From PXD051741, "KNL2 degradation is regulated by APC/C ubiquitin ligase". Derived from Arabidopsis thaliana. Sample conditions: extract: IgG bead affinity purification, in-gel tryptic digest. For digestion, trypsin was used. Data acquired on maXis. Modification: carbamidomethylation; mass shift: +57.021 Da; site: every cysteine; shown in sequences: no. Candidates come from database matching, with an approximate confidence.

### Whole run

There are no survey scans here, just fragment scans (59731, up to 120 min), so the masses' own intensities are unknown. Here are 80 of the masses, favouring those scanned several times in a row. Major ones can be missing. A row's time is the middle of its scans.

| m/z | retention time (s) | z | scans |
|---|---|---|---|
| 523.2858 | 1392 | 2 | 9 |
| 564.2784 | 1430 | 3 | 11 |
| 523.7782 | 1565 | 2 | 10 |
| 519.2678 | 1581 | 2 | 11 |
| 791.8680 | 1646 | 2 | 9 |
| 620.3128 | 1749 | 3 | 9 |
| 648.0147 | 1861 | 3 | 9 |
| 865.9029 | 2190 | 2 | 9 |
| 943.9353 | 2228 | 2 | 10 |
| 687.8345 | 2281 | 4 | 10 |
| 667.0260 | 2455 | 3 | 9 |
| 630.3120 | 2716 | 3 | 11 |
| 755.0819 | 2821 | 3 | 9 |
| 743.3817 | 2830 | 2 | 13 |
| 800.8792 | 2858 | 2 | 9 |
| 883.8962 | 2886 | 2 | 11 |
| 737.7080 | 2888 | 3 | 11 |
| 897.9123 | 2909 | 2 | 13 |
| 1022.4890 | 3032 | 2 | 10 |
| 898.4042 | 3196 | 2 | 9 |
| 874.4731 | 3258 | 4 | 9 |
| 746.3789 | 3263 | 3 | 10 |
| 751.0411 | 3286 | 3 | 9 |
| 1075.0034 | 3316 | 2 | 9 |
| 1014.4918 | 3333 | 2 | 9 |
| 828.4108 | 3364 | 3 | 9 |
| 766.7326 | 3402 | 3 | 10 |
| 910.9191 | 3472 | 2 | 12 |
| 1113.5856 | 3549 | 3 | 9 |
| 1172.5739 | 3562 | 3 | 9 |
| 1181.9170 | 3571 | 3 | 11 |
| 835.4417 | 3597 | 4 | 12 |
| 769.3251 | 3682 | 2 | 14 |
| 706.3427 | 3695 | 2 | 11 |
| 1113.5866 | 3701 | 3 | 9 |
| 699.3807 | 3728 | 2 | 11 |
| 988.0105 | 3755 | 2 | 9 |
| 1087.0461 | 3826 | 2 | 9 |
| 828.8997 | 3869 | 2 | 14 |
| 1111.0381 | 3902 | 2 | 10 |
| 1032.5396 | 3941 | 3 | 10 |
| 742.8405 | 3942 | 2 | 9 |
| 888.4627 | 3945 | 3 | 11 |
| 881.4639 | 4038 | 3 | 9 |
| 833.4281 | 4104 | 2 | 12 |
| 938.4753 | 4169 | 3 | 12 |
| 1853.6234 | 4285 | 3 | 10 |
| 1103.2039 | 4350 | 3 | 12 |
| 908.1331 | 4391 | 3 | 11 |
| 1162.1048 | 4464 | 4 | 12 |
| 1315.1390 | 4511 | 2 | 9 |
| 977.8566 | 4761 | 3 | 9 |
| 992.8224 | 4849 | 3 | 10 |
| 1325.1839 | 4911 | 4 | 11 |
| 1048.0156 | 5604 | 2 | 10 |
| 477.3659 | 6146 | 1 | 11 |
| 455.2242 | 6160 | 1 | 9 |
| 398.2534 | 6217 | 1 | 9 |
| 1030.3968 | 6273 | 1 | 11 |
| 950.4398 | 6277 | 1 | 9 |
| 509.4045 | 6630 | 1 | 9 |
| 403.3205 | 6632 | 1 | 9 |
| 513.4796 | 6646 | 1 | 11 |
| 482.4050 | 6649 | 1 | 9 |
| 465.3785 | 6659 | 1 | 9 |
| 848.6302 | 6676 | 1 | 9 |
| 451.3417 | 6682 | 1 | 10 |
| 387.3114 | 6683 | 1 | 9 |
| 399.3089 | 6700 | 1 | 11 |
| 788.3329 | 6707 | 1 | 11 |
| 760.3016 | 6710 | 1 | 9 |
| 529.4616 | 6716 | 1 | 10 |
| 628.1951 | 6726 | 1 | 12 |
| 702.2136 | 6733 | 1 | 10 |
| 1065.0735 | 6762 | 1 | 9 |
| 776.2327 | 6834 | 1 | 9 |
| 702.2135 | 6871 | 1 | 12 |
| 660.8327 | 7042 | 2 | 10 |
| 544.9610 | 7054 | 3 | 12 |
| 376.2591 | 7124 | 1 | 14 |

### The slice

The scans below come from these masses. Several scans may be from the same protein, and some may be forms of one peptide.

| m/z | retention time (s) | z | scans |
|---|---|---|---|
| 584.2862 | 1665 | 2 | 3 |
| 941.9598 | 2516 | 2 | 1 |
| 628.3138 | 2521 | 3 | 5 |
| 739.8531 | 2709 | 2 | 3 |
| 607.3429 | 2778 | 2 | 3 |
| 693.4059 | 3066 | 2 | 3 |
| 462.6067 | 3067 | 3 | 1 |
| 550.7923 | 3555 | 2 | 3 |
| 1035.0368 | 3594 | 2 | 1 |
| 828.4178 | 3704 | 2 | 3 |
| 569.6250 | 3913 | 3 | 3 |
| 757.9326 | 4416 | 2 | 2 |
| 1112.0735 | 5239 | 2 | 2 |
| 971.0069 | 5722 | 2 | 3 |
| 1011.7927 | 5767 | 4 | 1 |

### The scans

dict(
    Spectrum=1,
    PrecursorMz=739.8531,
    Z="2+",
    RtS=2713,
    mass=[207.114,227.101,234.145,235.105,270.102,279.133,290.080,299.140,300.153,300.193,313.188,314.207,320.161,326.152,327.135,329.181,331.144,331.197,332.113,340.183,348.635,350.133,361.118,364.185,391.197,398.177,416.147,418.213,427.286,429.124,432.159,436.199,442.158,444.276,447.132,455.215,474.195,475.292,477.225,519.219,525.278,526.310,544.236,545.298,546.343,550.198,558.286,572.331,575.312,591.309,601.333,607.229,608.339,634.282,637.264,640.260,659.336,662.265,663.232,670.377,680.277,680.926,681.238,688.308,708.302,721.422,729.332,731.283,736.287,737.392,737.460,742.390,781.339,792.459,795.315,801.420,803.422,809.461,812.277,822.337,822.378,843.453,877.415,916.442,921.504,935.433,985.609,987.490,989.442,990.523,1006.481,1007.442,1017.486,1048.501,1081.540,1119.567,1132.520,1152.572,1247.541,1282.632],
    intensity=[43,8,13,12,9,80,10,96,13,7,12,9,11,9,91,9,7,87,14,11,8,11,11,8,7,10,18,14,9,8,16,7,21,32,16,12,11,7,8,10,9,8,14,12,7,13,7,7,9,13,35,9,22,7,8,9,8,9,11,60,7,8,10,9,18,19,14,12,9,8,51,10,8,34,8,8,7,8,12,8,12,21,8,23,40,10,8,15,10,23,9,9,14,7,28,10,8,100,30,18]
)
Peak annotations: 608.34 -> y5, 721.42 -> y6, 792.46 -> y7, 921.50 -> y8, 1081.54 -> y9, 1152.57 -> y10, 327.14 -> b2, 398.18 -> b3, 314.21 -> y3-NH3, 591.31 -> y5-NH3, 299.14 -> a2, 361.12 -> internal ACE, 391.20 -> internal LYN
Ranked matches:
1. YYACEALYNIAK (99%)
Source protein: Protein VAC14 homolog (VAC14, Q9ZU97)

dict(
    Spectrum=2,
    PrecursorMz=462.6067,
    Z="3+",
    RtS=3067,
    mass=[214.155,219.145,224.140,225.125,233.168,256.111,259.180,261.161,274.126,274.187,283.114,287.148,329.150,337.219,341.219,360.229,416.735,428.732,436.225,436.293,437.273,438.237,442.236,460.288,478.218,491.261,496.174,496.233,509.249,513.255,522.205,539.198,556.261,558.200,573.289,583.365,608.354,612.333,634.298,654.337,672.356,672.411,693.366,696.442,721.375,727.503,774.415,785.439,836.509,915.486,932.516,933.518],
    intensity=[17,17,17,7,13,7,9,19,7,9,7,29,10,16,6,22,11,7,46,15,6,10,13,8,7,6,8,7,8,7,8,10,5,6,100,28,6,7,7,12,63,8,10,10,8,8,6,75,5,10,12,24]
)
Peak annotations: 436.23 -> y3, 573.29 -> y4, 287.15 -> y4++, 672.36 -> y5, 785.44 -> y6, 932.52 -> y7, 556.26 -> y4-NH3, 915.49 -> y7-NH3, 224.14 -> b2-H2O, 225.13 -> b2-NH3, 337.22 -> b3-H2O, 436.29 -> b4-H2O, 437.27 -> b4-NH3, 583.37 -> b5-H2O, 696.44 -> b6-H2O, 214.16 -> a2, 261.16 -> internal FL, 360.23 -> internal IVF
Ranked matches:
1. QLIVFLVHNFR (99%)
Source protein: Protein VAC14 homolog (VAC14, Q9ZU97)

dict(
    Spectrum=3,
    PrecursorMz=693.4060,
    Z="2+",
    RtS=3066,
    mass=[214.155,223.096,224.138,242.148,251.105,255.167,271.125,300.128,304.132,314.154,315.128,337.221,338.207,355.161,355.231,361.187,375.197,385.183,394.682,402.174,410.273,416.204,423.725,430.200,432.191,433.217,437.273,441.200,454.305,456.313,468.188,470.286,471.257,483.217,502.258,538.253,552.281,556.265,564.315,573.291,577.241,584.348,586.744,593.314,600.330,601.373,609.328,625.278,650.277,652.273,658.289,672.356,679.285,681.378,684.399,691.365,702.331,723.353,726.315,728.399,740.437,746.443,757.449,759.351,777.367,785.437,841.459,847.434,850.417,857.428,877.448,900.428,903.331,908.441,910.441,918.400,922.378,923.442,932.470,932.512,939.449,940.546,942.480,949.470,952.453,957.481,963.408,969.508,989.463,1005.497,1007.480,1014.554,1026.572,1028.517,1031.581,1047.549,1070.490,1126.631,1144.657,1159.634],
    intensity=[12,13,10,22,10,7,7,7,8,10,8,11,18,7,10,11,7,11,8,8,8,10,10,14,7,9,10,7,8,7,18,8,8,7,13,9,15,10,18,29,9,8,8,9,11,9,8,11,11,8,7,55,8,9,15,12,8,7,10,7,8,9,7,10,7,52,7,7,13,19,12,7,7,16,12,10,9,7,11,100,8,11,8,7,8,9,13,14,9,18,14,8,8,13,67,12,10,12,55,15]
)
Same neutral mass as scan 2, in a different charge state and at about the same time. Recurring here: that scan's y4, y5, y6 and y7.
Peak annotations: 573.29 -> y4, 672.36 -> y5, 785.44 -> y6, 932.51 -> y7, 1031.58 -> y8, 1144.66 -> y9, 242.15 -> b2, 355.23 -> b3, 454.31 -> b4, 601.37 -> b5, 556.27 -> y4-NH3, 1014.55 -> y8-NH3, 564.32 -> y9-NH3++, 224.14 -> b2-H2O, 337.22 -> b3-H2O, 338.21 -> b3-NH3, 437.27 -> b4-NH3, 584.35 -> b5-NH3, 214.16 -> a2, 684.40 -> precursor-H2O++
Ranked matches:
1. QLIVFLVHNFR (99%)
Source protein: Protein VAC14 homolog (VAC14, Q9ZU97)

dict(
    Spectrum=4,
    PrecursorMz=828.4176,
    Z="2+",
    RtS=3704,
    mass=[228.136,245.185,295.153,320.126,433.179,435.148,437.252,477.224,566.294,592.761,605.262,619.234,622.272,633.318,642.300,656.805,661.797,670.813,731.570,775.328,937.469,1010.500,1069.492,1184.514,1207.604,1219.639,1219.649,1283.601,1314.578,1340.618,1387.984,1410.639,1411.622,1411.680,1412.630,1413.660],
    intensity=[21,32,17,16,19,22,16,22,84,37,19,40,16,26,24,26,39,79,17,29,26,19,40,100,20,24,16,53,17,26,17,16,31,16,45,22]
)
Peak annotations: 245.19 -> y2, 437.25 -> b4, 566.29 -> b5, 1069.49 -> b10, 1184.51 -> b11, 592.76 -> b11++, 1283.60 -> b12, 642.30 -> b12++, 1340.62 -> b13, 670.81 -> b13++, 1411.62 -> b14, 661.80 -> b13-H2O++, 228.14 -> internal VGA, 320.13 -> internal DGF, 619.23 -> internal PSDGFD, 1412.63 -> b14 iso1
Ranked matches:
1. SIHVEPSDGFDVGAIL (90%)
Source protein: Protein VAC14 homolog (VAC14, Q9ZU97)

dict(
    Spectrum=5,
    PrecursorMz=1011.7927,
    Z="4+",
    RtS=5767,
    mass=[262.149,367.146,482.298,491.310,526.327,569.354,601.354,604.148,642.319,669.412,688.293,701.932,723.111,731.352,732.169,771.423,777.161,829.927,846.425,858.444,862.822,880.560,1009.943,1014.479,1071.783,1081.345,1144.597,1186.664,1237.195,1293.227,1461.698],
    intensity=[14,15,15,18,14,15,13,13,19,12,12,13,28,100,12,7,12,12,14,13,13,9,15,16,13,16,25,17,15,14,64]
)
Peak annotations: 262.15 -> y2, 1461.70 -> y13, 731.35 -> y13++, 880.56 -> b10, 491.31 -> b11++, 569.35 -> b13++, 669.41 -> b15++, 482.30 -> b11-H2O++
Ranked matches:
1. KGGLIGLAAVTVGLSTEAAQYLEQIVPPVINSFSDQDSR (60%)
2. other (40%)
Source protein: Protein VAC14 homolog (VAC14, Q9ZU97), if the peptide is right

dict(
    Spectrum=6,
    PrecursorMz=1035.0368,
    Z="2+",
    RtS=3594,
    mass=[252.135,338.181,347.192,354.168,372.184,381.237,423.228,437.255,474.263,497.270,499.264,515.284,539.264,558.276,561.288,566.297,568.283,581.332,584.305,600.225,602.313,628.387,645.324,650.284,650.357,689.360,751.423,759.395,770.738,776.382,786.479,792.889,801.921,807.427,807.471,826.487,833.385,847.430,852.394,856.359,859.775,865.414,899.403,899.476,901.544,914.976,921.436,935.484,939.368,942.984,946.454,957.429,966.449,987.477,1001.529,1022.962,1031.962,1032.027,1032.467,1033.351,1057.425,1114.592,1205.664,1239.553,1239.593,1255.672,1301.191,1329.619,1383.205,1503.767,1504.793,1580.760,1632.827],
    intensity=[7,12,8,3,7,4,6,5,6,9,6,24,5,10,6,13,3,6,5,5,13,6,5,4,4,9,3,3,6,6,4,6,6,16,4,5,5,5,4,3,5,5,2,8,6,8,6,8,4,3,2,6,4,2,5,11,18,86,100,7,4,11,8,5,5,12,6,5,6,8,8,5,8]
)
Peak annotations: 786.48 -> y8, 1503.77 -> y15, 1632.83 -> y16, 338.18 -> b3, 437.26 -> b4, 566.30 -> b5, 865.41 -> b8, 645.32 -> b6-H2O
Ranked matches:
1. SIHVEPSDGFDVGAILSVAR (90%)
Source protein: Protein VAC14 homolog (VAC14, Q9ZU97)

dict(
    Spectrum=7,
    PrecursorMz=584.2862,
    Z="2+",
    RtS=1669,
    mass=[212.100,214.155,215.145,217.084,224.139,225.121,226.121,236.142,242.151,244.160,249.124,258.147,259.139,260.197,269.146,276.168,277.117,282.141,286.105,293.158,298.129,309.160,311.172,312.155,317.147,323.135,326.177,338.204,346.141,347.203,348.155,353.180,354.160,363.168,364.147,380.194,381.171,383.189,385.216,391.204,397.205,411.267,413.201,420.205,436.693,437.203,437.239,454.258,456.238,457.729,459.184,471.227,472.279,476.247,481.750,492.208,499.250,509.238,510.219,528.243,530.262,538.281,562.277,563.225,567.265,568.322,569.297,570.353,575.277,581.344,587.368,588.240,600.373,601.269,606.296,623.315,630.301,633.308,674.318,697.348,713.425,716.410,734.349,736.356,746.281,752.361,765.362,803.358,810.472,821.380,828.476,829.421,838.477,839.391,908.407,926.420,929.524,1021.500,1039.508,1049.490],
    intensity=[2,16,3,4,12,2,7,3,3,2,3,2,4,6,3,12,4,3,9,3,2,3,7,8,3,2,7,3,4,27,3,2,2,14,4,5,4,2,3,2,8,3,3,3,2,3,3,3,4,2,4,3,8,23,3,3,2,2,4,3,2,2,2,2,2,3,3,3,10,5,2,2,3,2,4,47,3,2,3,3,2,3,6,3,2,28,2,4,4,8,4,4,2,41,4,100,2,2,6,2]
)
Peak annotations: 276.17 -> y2, 347.20 -> y3, 476.25 -> y4, 623.32 -> y5, 752.36 -> y6, 839.39 -> y7, 420.21 -> y7++, 926.42 -> y8, 1039.51 -> y9, 242.15 -> b2, 821.38 -> b7, 259.14 -> y2-NH3, 606.30 -> y5-NH3, 734.35 -> y6-H2O, 908.41 -> y8-H2O, 1021.50 -> y9-H2O, 224.14 -> b2-H2O, 225.12 -> b2-NH3, 311.17 -> b3-H2O, 674.32 -> b6-H2O, 803.36 -> b7-H2O, 214.16 -> a2, 575.28 -> precursor-H2O++, 217.08 -> internal SE, 249.12 -> internal EF-CO, 277.12 -> internal EF, 348.16 -> internal FEA
Ranked matches:
1. QLSSEFEATR (99%)
Source protein: Protein VAC14 homolog (VAC14, Q9ZU97)

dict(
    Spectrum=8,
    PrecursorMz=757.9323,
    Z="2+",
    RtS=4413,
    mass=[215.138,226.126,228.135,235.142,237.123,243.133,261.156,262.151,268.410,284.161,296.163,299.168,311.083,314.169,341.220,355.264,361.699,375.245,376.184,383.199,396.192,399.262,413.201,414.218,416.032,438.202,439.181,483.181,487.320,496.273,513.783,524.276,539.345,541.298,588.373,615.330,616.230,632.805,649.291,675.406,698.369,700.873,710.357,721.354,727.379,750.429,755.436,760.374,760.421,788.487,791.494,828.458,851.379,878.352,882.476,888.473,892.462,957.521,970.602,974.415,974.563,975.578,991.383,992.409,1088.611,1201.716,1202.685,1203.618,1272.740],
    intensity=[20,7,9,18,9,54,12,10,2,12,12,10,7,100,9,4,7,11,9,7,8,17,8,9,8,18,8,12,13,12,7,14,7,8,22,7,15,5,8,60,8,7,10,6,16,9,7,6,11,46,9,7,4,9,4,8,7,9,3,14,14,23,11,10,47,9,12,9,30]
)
Peak annotations: 261.16 -> y2, 487.32 -> y4, 588.37 -> y5, 675.41 -> y6, 788.49 -> y7, 974.56 -> y8, 1088.61 -> y9, 1272.74 -> y11, 243.13 -> b2, 314.17 -> b3, 541.30 -> b5, 727.38 -> b6, 296.16 -> b3-H2O, 524.28 -> b5-NH3, 710.36 -> b6-NH3, 215.14 -> a2, 228.14 -> internal LN, 341.22 -> internal LLN
Ranked matches:
1. IEALNWISTLLNK (99%)
Source protein: Protein VAC14 homolog (VAC14, Q9ZU97)

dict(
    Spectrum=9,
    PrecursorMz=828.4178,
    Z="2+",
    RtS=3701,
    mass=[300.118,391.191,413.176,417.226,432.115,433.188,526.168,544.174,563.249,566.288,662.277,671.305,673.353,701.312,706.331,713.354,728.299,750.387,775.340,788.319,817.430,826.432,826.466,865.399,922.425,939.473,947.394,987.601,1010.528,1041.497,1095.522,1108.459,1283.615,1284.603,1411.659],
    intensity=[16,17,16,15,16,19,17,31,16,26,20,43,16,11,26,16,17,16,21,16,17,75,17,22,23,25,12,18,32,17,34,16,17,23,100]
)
Peak annotations: 566.29 -> b5, 750.39 -> b7, 865.40 -> b8, 922.43 -> b9, 1283.62 -> b12, 1411.66 -> b14, 706.33 -> b14++, 300.12 -> internal PSD
Ranked matches:
1. SIHVEPSDGFDVGAIL (75%)
2. other (25%)
Source protein: Protein VAC14 homolog (VAC14, Q9ZU97), if the peptide is right

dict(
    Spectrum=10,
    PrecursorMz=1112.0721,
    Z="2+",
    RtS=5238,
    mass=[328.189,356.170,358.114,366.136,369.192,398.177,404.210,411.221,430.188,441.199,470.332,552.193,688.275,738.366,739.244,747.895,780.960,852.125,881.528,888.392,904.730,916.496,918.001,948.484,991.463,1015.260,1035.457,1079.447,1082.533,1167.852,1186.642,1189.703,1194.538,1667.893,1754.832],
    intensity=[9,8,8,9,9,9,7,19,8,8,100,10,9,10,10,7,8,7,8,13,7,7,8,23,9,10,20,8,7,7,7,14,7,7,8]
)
Peak annotations: 470.33 -> y4, 948.48 -> y16++, 328.19 -> b3, 888.39 -> b8, 1035.46 -> b9, 411.22 -> b4-H2O
Ranked matches:
1. DIVTESDQFSIEEFIPLLK (60%)
2. other (40%)
Source protein: Protein VAC14 homolog (VAC14, Q9ZU97), if the peptide is right

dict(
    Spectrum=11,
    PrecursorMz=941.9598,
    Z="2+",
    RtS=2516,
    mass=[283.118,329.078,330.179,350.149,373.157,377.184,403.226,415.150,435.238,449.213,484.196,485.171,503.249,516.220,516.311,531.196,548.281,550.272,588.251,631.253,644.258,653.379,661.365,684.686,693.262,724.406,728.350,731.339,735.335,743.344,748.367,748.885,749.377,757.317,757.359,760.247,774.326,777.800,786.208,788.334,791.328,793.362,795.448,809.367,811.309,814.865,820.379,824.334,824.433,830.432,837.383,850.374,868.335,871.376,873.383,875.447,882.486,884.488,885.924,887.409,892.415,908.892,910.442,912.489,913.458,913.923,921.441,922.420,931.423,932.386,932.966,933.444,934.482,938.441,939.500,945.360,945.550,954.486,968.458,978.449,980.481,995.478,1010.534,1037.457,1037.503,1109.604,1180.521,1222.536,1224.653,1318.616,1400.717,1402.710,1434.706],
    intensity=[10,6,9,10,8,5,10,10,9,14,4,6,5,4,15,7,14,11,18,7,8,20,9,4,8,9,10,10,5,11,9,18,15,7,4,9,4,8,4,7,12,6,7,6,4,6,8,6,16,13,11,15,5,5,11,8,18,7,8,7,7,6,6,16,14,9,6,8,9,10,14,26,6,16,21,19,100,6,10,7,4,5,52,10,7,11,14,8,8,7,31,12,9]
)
Peak annotations: 403.23 -> y3, 516.31 -> y4, 653.38 -> y5, 724.41 -> y6, 795.45 -> y7, 882.49 -> y8, 1010.53 -> y9, 1109.60 -> y10, 748.89 -> y14++, 774.33 -> b8, 873.38 -> b9, 932.97 -> precursor-H2O++, 933.44 -> precursor-NH3++
Ranked matches:
1. LSADSDANVQSAAHLLDR (90%)
Source protein: Protein VAC14 homolog (VAC14, Q9ZU97)

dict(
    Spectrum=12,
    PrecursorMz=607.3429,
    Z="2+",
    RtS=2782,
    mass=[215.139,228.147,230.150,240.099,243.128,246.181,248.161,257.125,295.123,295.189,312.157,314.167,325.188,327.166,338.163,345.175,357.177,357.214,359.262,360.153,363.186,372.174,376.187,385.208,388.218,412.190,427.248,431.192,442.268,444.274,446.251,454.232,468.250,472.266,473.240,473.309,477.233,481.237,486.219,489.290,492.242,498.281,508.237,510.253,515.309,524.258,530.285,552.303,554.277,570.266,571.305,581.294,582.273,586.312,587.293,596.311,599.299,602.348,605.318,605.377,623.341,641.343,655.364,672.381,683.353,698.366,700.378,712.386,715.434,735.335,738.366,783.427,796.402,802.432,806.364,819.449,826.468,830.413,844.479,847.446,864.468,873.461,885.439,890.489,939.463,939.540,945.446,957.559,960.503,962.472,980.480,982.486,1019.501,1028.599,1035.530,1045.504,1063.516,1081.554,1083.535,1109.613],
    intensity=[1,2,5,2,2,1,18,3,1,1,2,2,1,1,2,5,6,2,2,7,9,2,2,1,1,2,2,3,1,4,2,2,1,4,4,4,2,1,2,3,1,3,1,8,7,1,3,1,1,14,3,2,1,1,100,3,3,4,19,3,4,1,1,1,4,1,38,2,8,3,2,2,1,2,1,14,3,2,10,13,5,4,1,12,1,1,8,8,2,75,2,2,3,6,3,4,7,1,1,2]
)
Peak annotations: 246.18 -> y2, 359.26 -> y3, 473.31 -> y4, 602.35 -> y5, 715.43 -> y6, 844.48 -> y7, 957.56 -> y8, 1028.60 -> y9, 257.13 -> b3, 826.47 -> y7-H2O, 939.54 -> y8-H2O, 240.10 -> b3-NH3, 481.24 -> b5-H2O
Ranked matches:
1. NAALELENIVK (90%)
Source protein: Protein VAC14 homolog (VAC14, Q9ZU97)

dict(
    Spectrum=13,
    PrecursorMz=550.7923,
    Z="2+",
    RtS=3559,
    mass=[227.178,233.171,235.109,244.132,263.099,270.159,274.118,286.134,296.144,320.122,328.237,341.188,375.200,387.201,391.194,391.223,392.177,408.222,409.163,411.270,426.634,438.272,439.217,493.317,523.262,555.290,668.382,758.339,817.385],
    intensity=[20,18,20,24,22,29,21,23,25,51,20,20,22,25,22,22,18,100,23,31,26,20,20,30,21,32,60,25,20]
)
Peak annotations: 408.22 -> y3, 555.29 -> y4, 668.38 -> y5, 320.12 -> b3, 244.13 -> y2-NH3, 391.19 -> y3-NH3
Ranked matches:
1. GDFIIFFNK (99%)
Source protein: Protein VAC14 homolog (VAC14, Q9ZU97)

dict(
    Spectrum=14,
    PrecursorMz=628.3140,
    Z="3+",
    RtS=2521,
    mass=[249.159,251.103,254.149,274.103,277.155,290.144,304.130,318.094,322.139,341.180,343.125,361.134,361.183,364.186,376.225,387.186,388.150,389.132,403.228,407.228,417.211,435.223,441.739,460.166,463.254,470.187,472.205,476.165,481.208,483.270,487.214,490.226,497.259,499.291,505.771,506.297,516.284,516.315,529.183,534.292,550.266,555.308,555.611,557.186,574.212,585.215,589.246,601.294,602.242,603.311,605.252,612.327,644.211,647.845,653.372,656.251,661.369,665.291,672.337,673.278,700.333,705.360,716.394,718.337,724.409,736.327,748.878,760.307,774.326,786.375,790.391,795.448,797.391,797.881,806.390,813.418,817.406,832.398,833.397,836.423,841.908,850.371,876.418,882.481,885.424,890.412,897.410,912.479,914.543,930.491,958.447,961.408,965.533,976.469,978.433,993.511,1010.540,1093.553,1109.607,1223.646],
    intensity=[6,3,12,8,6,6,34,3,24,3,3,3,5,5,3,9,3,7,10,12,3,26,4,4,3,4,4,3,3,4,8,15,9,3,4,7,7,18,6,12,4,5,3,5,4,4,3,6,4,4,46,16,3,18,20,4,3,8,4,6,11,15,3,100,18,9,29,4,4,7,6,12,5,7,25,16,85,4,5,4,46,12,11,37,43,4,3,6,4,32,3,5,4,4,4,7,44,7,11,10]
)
Same neutral mass as scan 11, at another charge and at about the same time. Shared peaks include scan 11's y4, y5, y6, y7, y8, y9, y10 and y14++.
Peak annotations: 290.14 -> y2, 403.23 -> y3, 516.32 -> y4, 653.37 -> y5, 724.41 -> y6, 795.45 -> y7, 882.48 -> y8, 441.74 -> y8++, 1010.54 -> y9, 505.77 -> y9++, 1109.61 -> y10, 555.31 -> y10++, 1223.65 -> y11, 612.33 -> y11++, 647.85 -> y12++, 705.36 -> y13++, 748.88 -> y14++, 806.39 -> y15++, 841.91 -> y16++, 885.42 -> y17++, 387.19 -> b4, 589.25 -> b6, 774.33 -> b8, 797.39 -> b16++, 499.29 -> y4-NH3, 993.51 -> y9-NH3, 497.26 -> y9-NH3++, 797.88 -> y15-NH3++, 833.40 -> y16-NH3++, 876.42 -> y17-H2O++, 254.15 -> b3-H2O, 274.10 -> internal SAD, 318.09 -> internal DSD, 361.13 -> internal SADS, 389.13 -> internal ADSD
Ranked matches:
1. LSADSDANVQSAAHLLDR (99%)
Source protein: Protein VAC14 homolog (VAC14, Q9ZU97)

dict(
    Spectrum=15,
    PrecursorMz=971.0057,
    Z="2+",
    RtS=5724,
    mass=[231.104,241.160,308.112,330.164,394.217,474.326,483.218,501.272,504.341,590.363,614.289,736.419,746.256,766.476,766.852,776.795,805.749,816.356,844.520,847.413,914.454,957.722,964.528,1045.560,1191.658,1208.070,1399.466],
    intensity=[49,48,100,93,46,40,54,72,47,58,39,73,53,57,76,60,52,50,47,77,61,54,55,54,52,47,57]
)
Peak annotations: 474.33 -> y4, 736.42 -> y6, 964.53 -> y8, 1191.66 -> y10, 330.16 -> b3
Ranked matches:
1. TEVLCFLNDIFDTLLK (90%)
Source protein: Protein VAC14 homolog (VAC14, Q9ZU97)

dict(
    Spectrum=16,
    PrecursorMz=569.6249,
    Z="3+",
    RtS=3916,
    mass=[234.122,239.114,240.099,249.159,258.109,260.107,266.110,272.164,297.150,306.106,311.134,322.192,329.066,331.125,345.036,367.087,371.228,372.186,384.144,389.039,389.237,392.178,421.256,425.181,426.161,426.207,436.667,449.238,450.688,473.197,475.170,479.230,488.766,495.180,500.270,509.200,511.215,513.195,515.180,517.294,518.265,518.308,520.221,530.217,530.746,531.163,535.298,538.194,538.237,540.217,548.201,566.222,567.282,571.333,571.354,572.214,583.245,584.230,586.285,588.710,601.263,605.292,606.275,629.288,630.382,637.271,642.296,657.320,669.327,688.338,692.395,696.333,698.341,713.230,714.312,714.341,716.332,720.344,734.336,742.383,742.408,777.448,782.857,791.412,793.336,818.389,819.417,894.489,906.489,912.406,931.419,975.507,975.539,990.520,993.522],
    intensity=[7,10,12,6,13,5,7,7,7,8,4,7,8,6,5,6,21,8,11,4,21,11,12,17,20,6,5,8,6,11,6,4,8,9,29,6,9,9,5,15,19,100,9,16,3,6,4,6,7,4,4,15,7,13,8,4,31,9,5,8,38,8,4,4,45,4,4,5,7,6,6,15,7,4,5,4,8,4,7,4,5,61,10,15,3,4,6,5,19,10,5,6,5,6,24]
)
Peak annotations: 389.24 -> y3, 517.29 -> y4, 630.38 -> y5, 777.45 -> y6, 906.49 -> y7, 993.52 -> y8, 530.22 -> b5, 601.26 -> b6, 714.34 -> b7, 371.23 -> y3-H2O, 500.27 -> y4-NH3, 975.51 -> y8-H2O, 239.11 -> b2-H2O, 240.10 -> b2-NH3, 311.13 -> b3-NH3, 425.18 -> b4-H2O, 426.16 -> b4-NH3, 513.20 -> b5-NH3, 583.25 -> b6-H2O, 584.23 -> b6-NH3, 696.33 -> b7-H2O, 912.41 -> b9-H2O, 258.11 -> internal QE
Ranked matches:
1. QQADSALSEFLQEIK (99%)
Source protein: Protein VAC14 homolog (VAC14, Q9ZU97)

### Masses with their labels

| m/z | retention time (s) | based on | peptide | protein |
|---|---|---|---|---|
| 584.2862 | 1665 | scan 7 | QLSSEFEATR | VAC14 |
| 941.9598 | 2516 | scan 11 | LSADSDANVQSAAHLLDR | VAC14 |
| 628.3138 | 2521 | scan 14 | LSADSDANVQSAAHLLDR | VAC14 |
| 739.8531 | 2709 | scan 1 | YYACEALYNIAK | VAC14 |
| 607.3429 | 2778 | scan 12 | NAALELENIVK | VAC14 |
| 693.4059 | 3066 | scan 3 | QLIVFLVHNFR | VAC14 |
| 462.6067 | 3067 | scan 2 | QLIVFLVHNFR | VAC14 |
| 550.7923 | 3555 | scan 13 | GDFIIFFNK | VAC14 |
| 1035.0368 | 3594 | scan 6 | SIHVEPSDGFDVGAILSVAR | VAC14 |
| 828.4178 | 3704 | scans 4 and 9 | SIHVEPSDGFDVGAIL | VAC14 |
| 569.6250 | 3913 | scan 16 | QQADSALSEFLQEIK | VAC14 |
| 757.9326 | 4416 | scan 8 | IEALNWISTLLNK | VAC14 |
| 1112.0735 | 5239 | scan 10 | DIVTESDQFSIEEFIPLLK (uncertain) | VAC14, if the peptide is right |
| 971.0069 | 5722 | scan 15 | TEVLCFLNDIFDTLLK | VAC14 |
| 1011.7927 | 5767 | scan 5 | KGGLIGLAAVTVGLSTEAAQYLEQIVPPVINSFSDQDSR (uncertain) | VAC14, if the peptide is right |

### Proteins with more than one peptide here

- Scans 1, 2, 3, 4, 6, 7, 8, 11, 12, 13, 14, 15 and 16: 11 peptides of Protein VAC14 homolog (VAC14, Q9ZU97). These scans cover residues 26-36, 109-120, 124-132, 140-157, 232-246, 325-344, 346-368, 371-386 and 415-425 of its 743 residues. Scans 5, 9 and 10 may belong here too.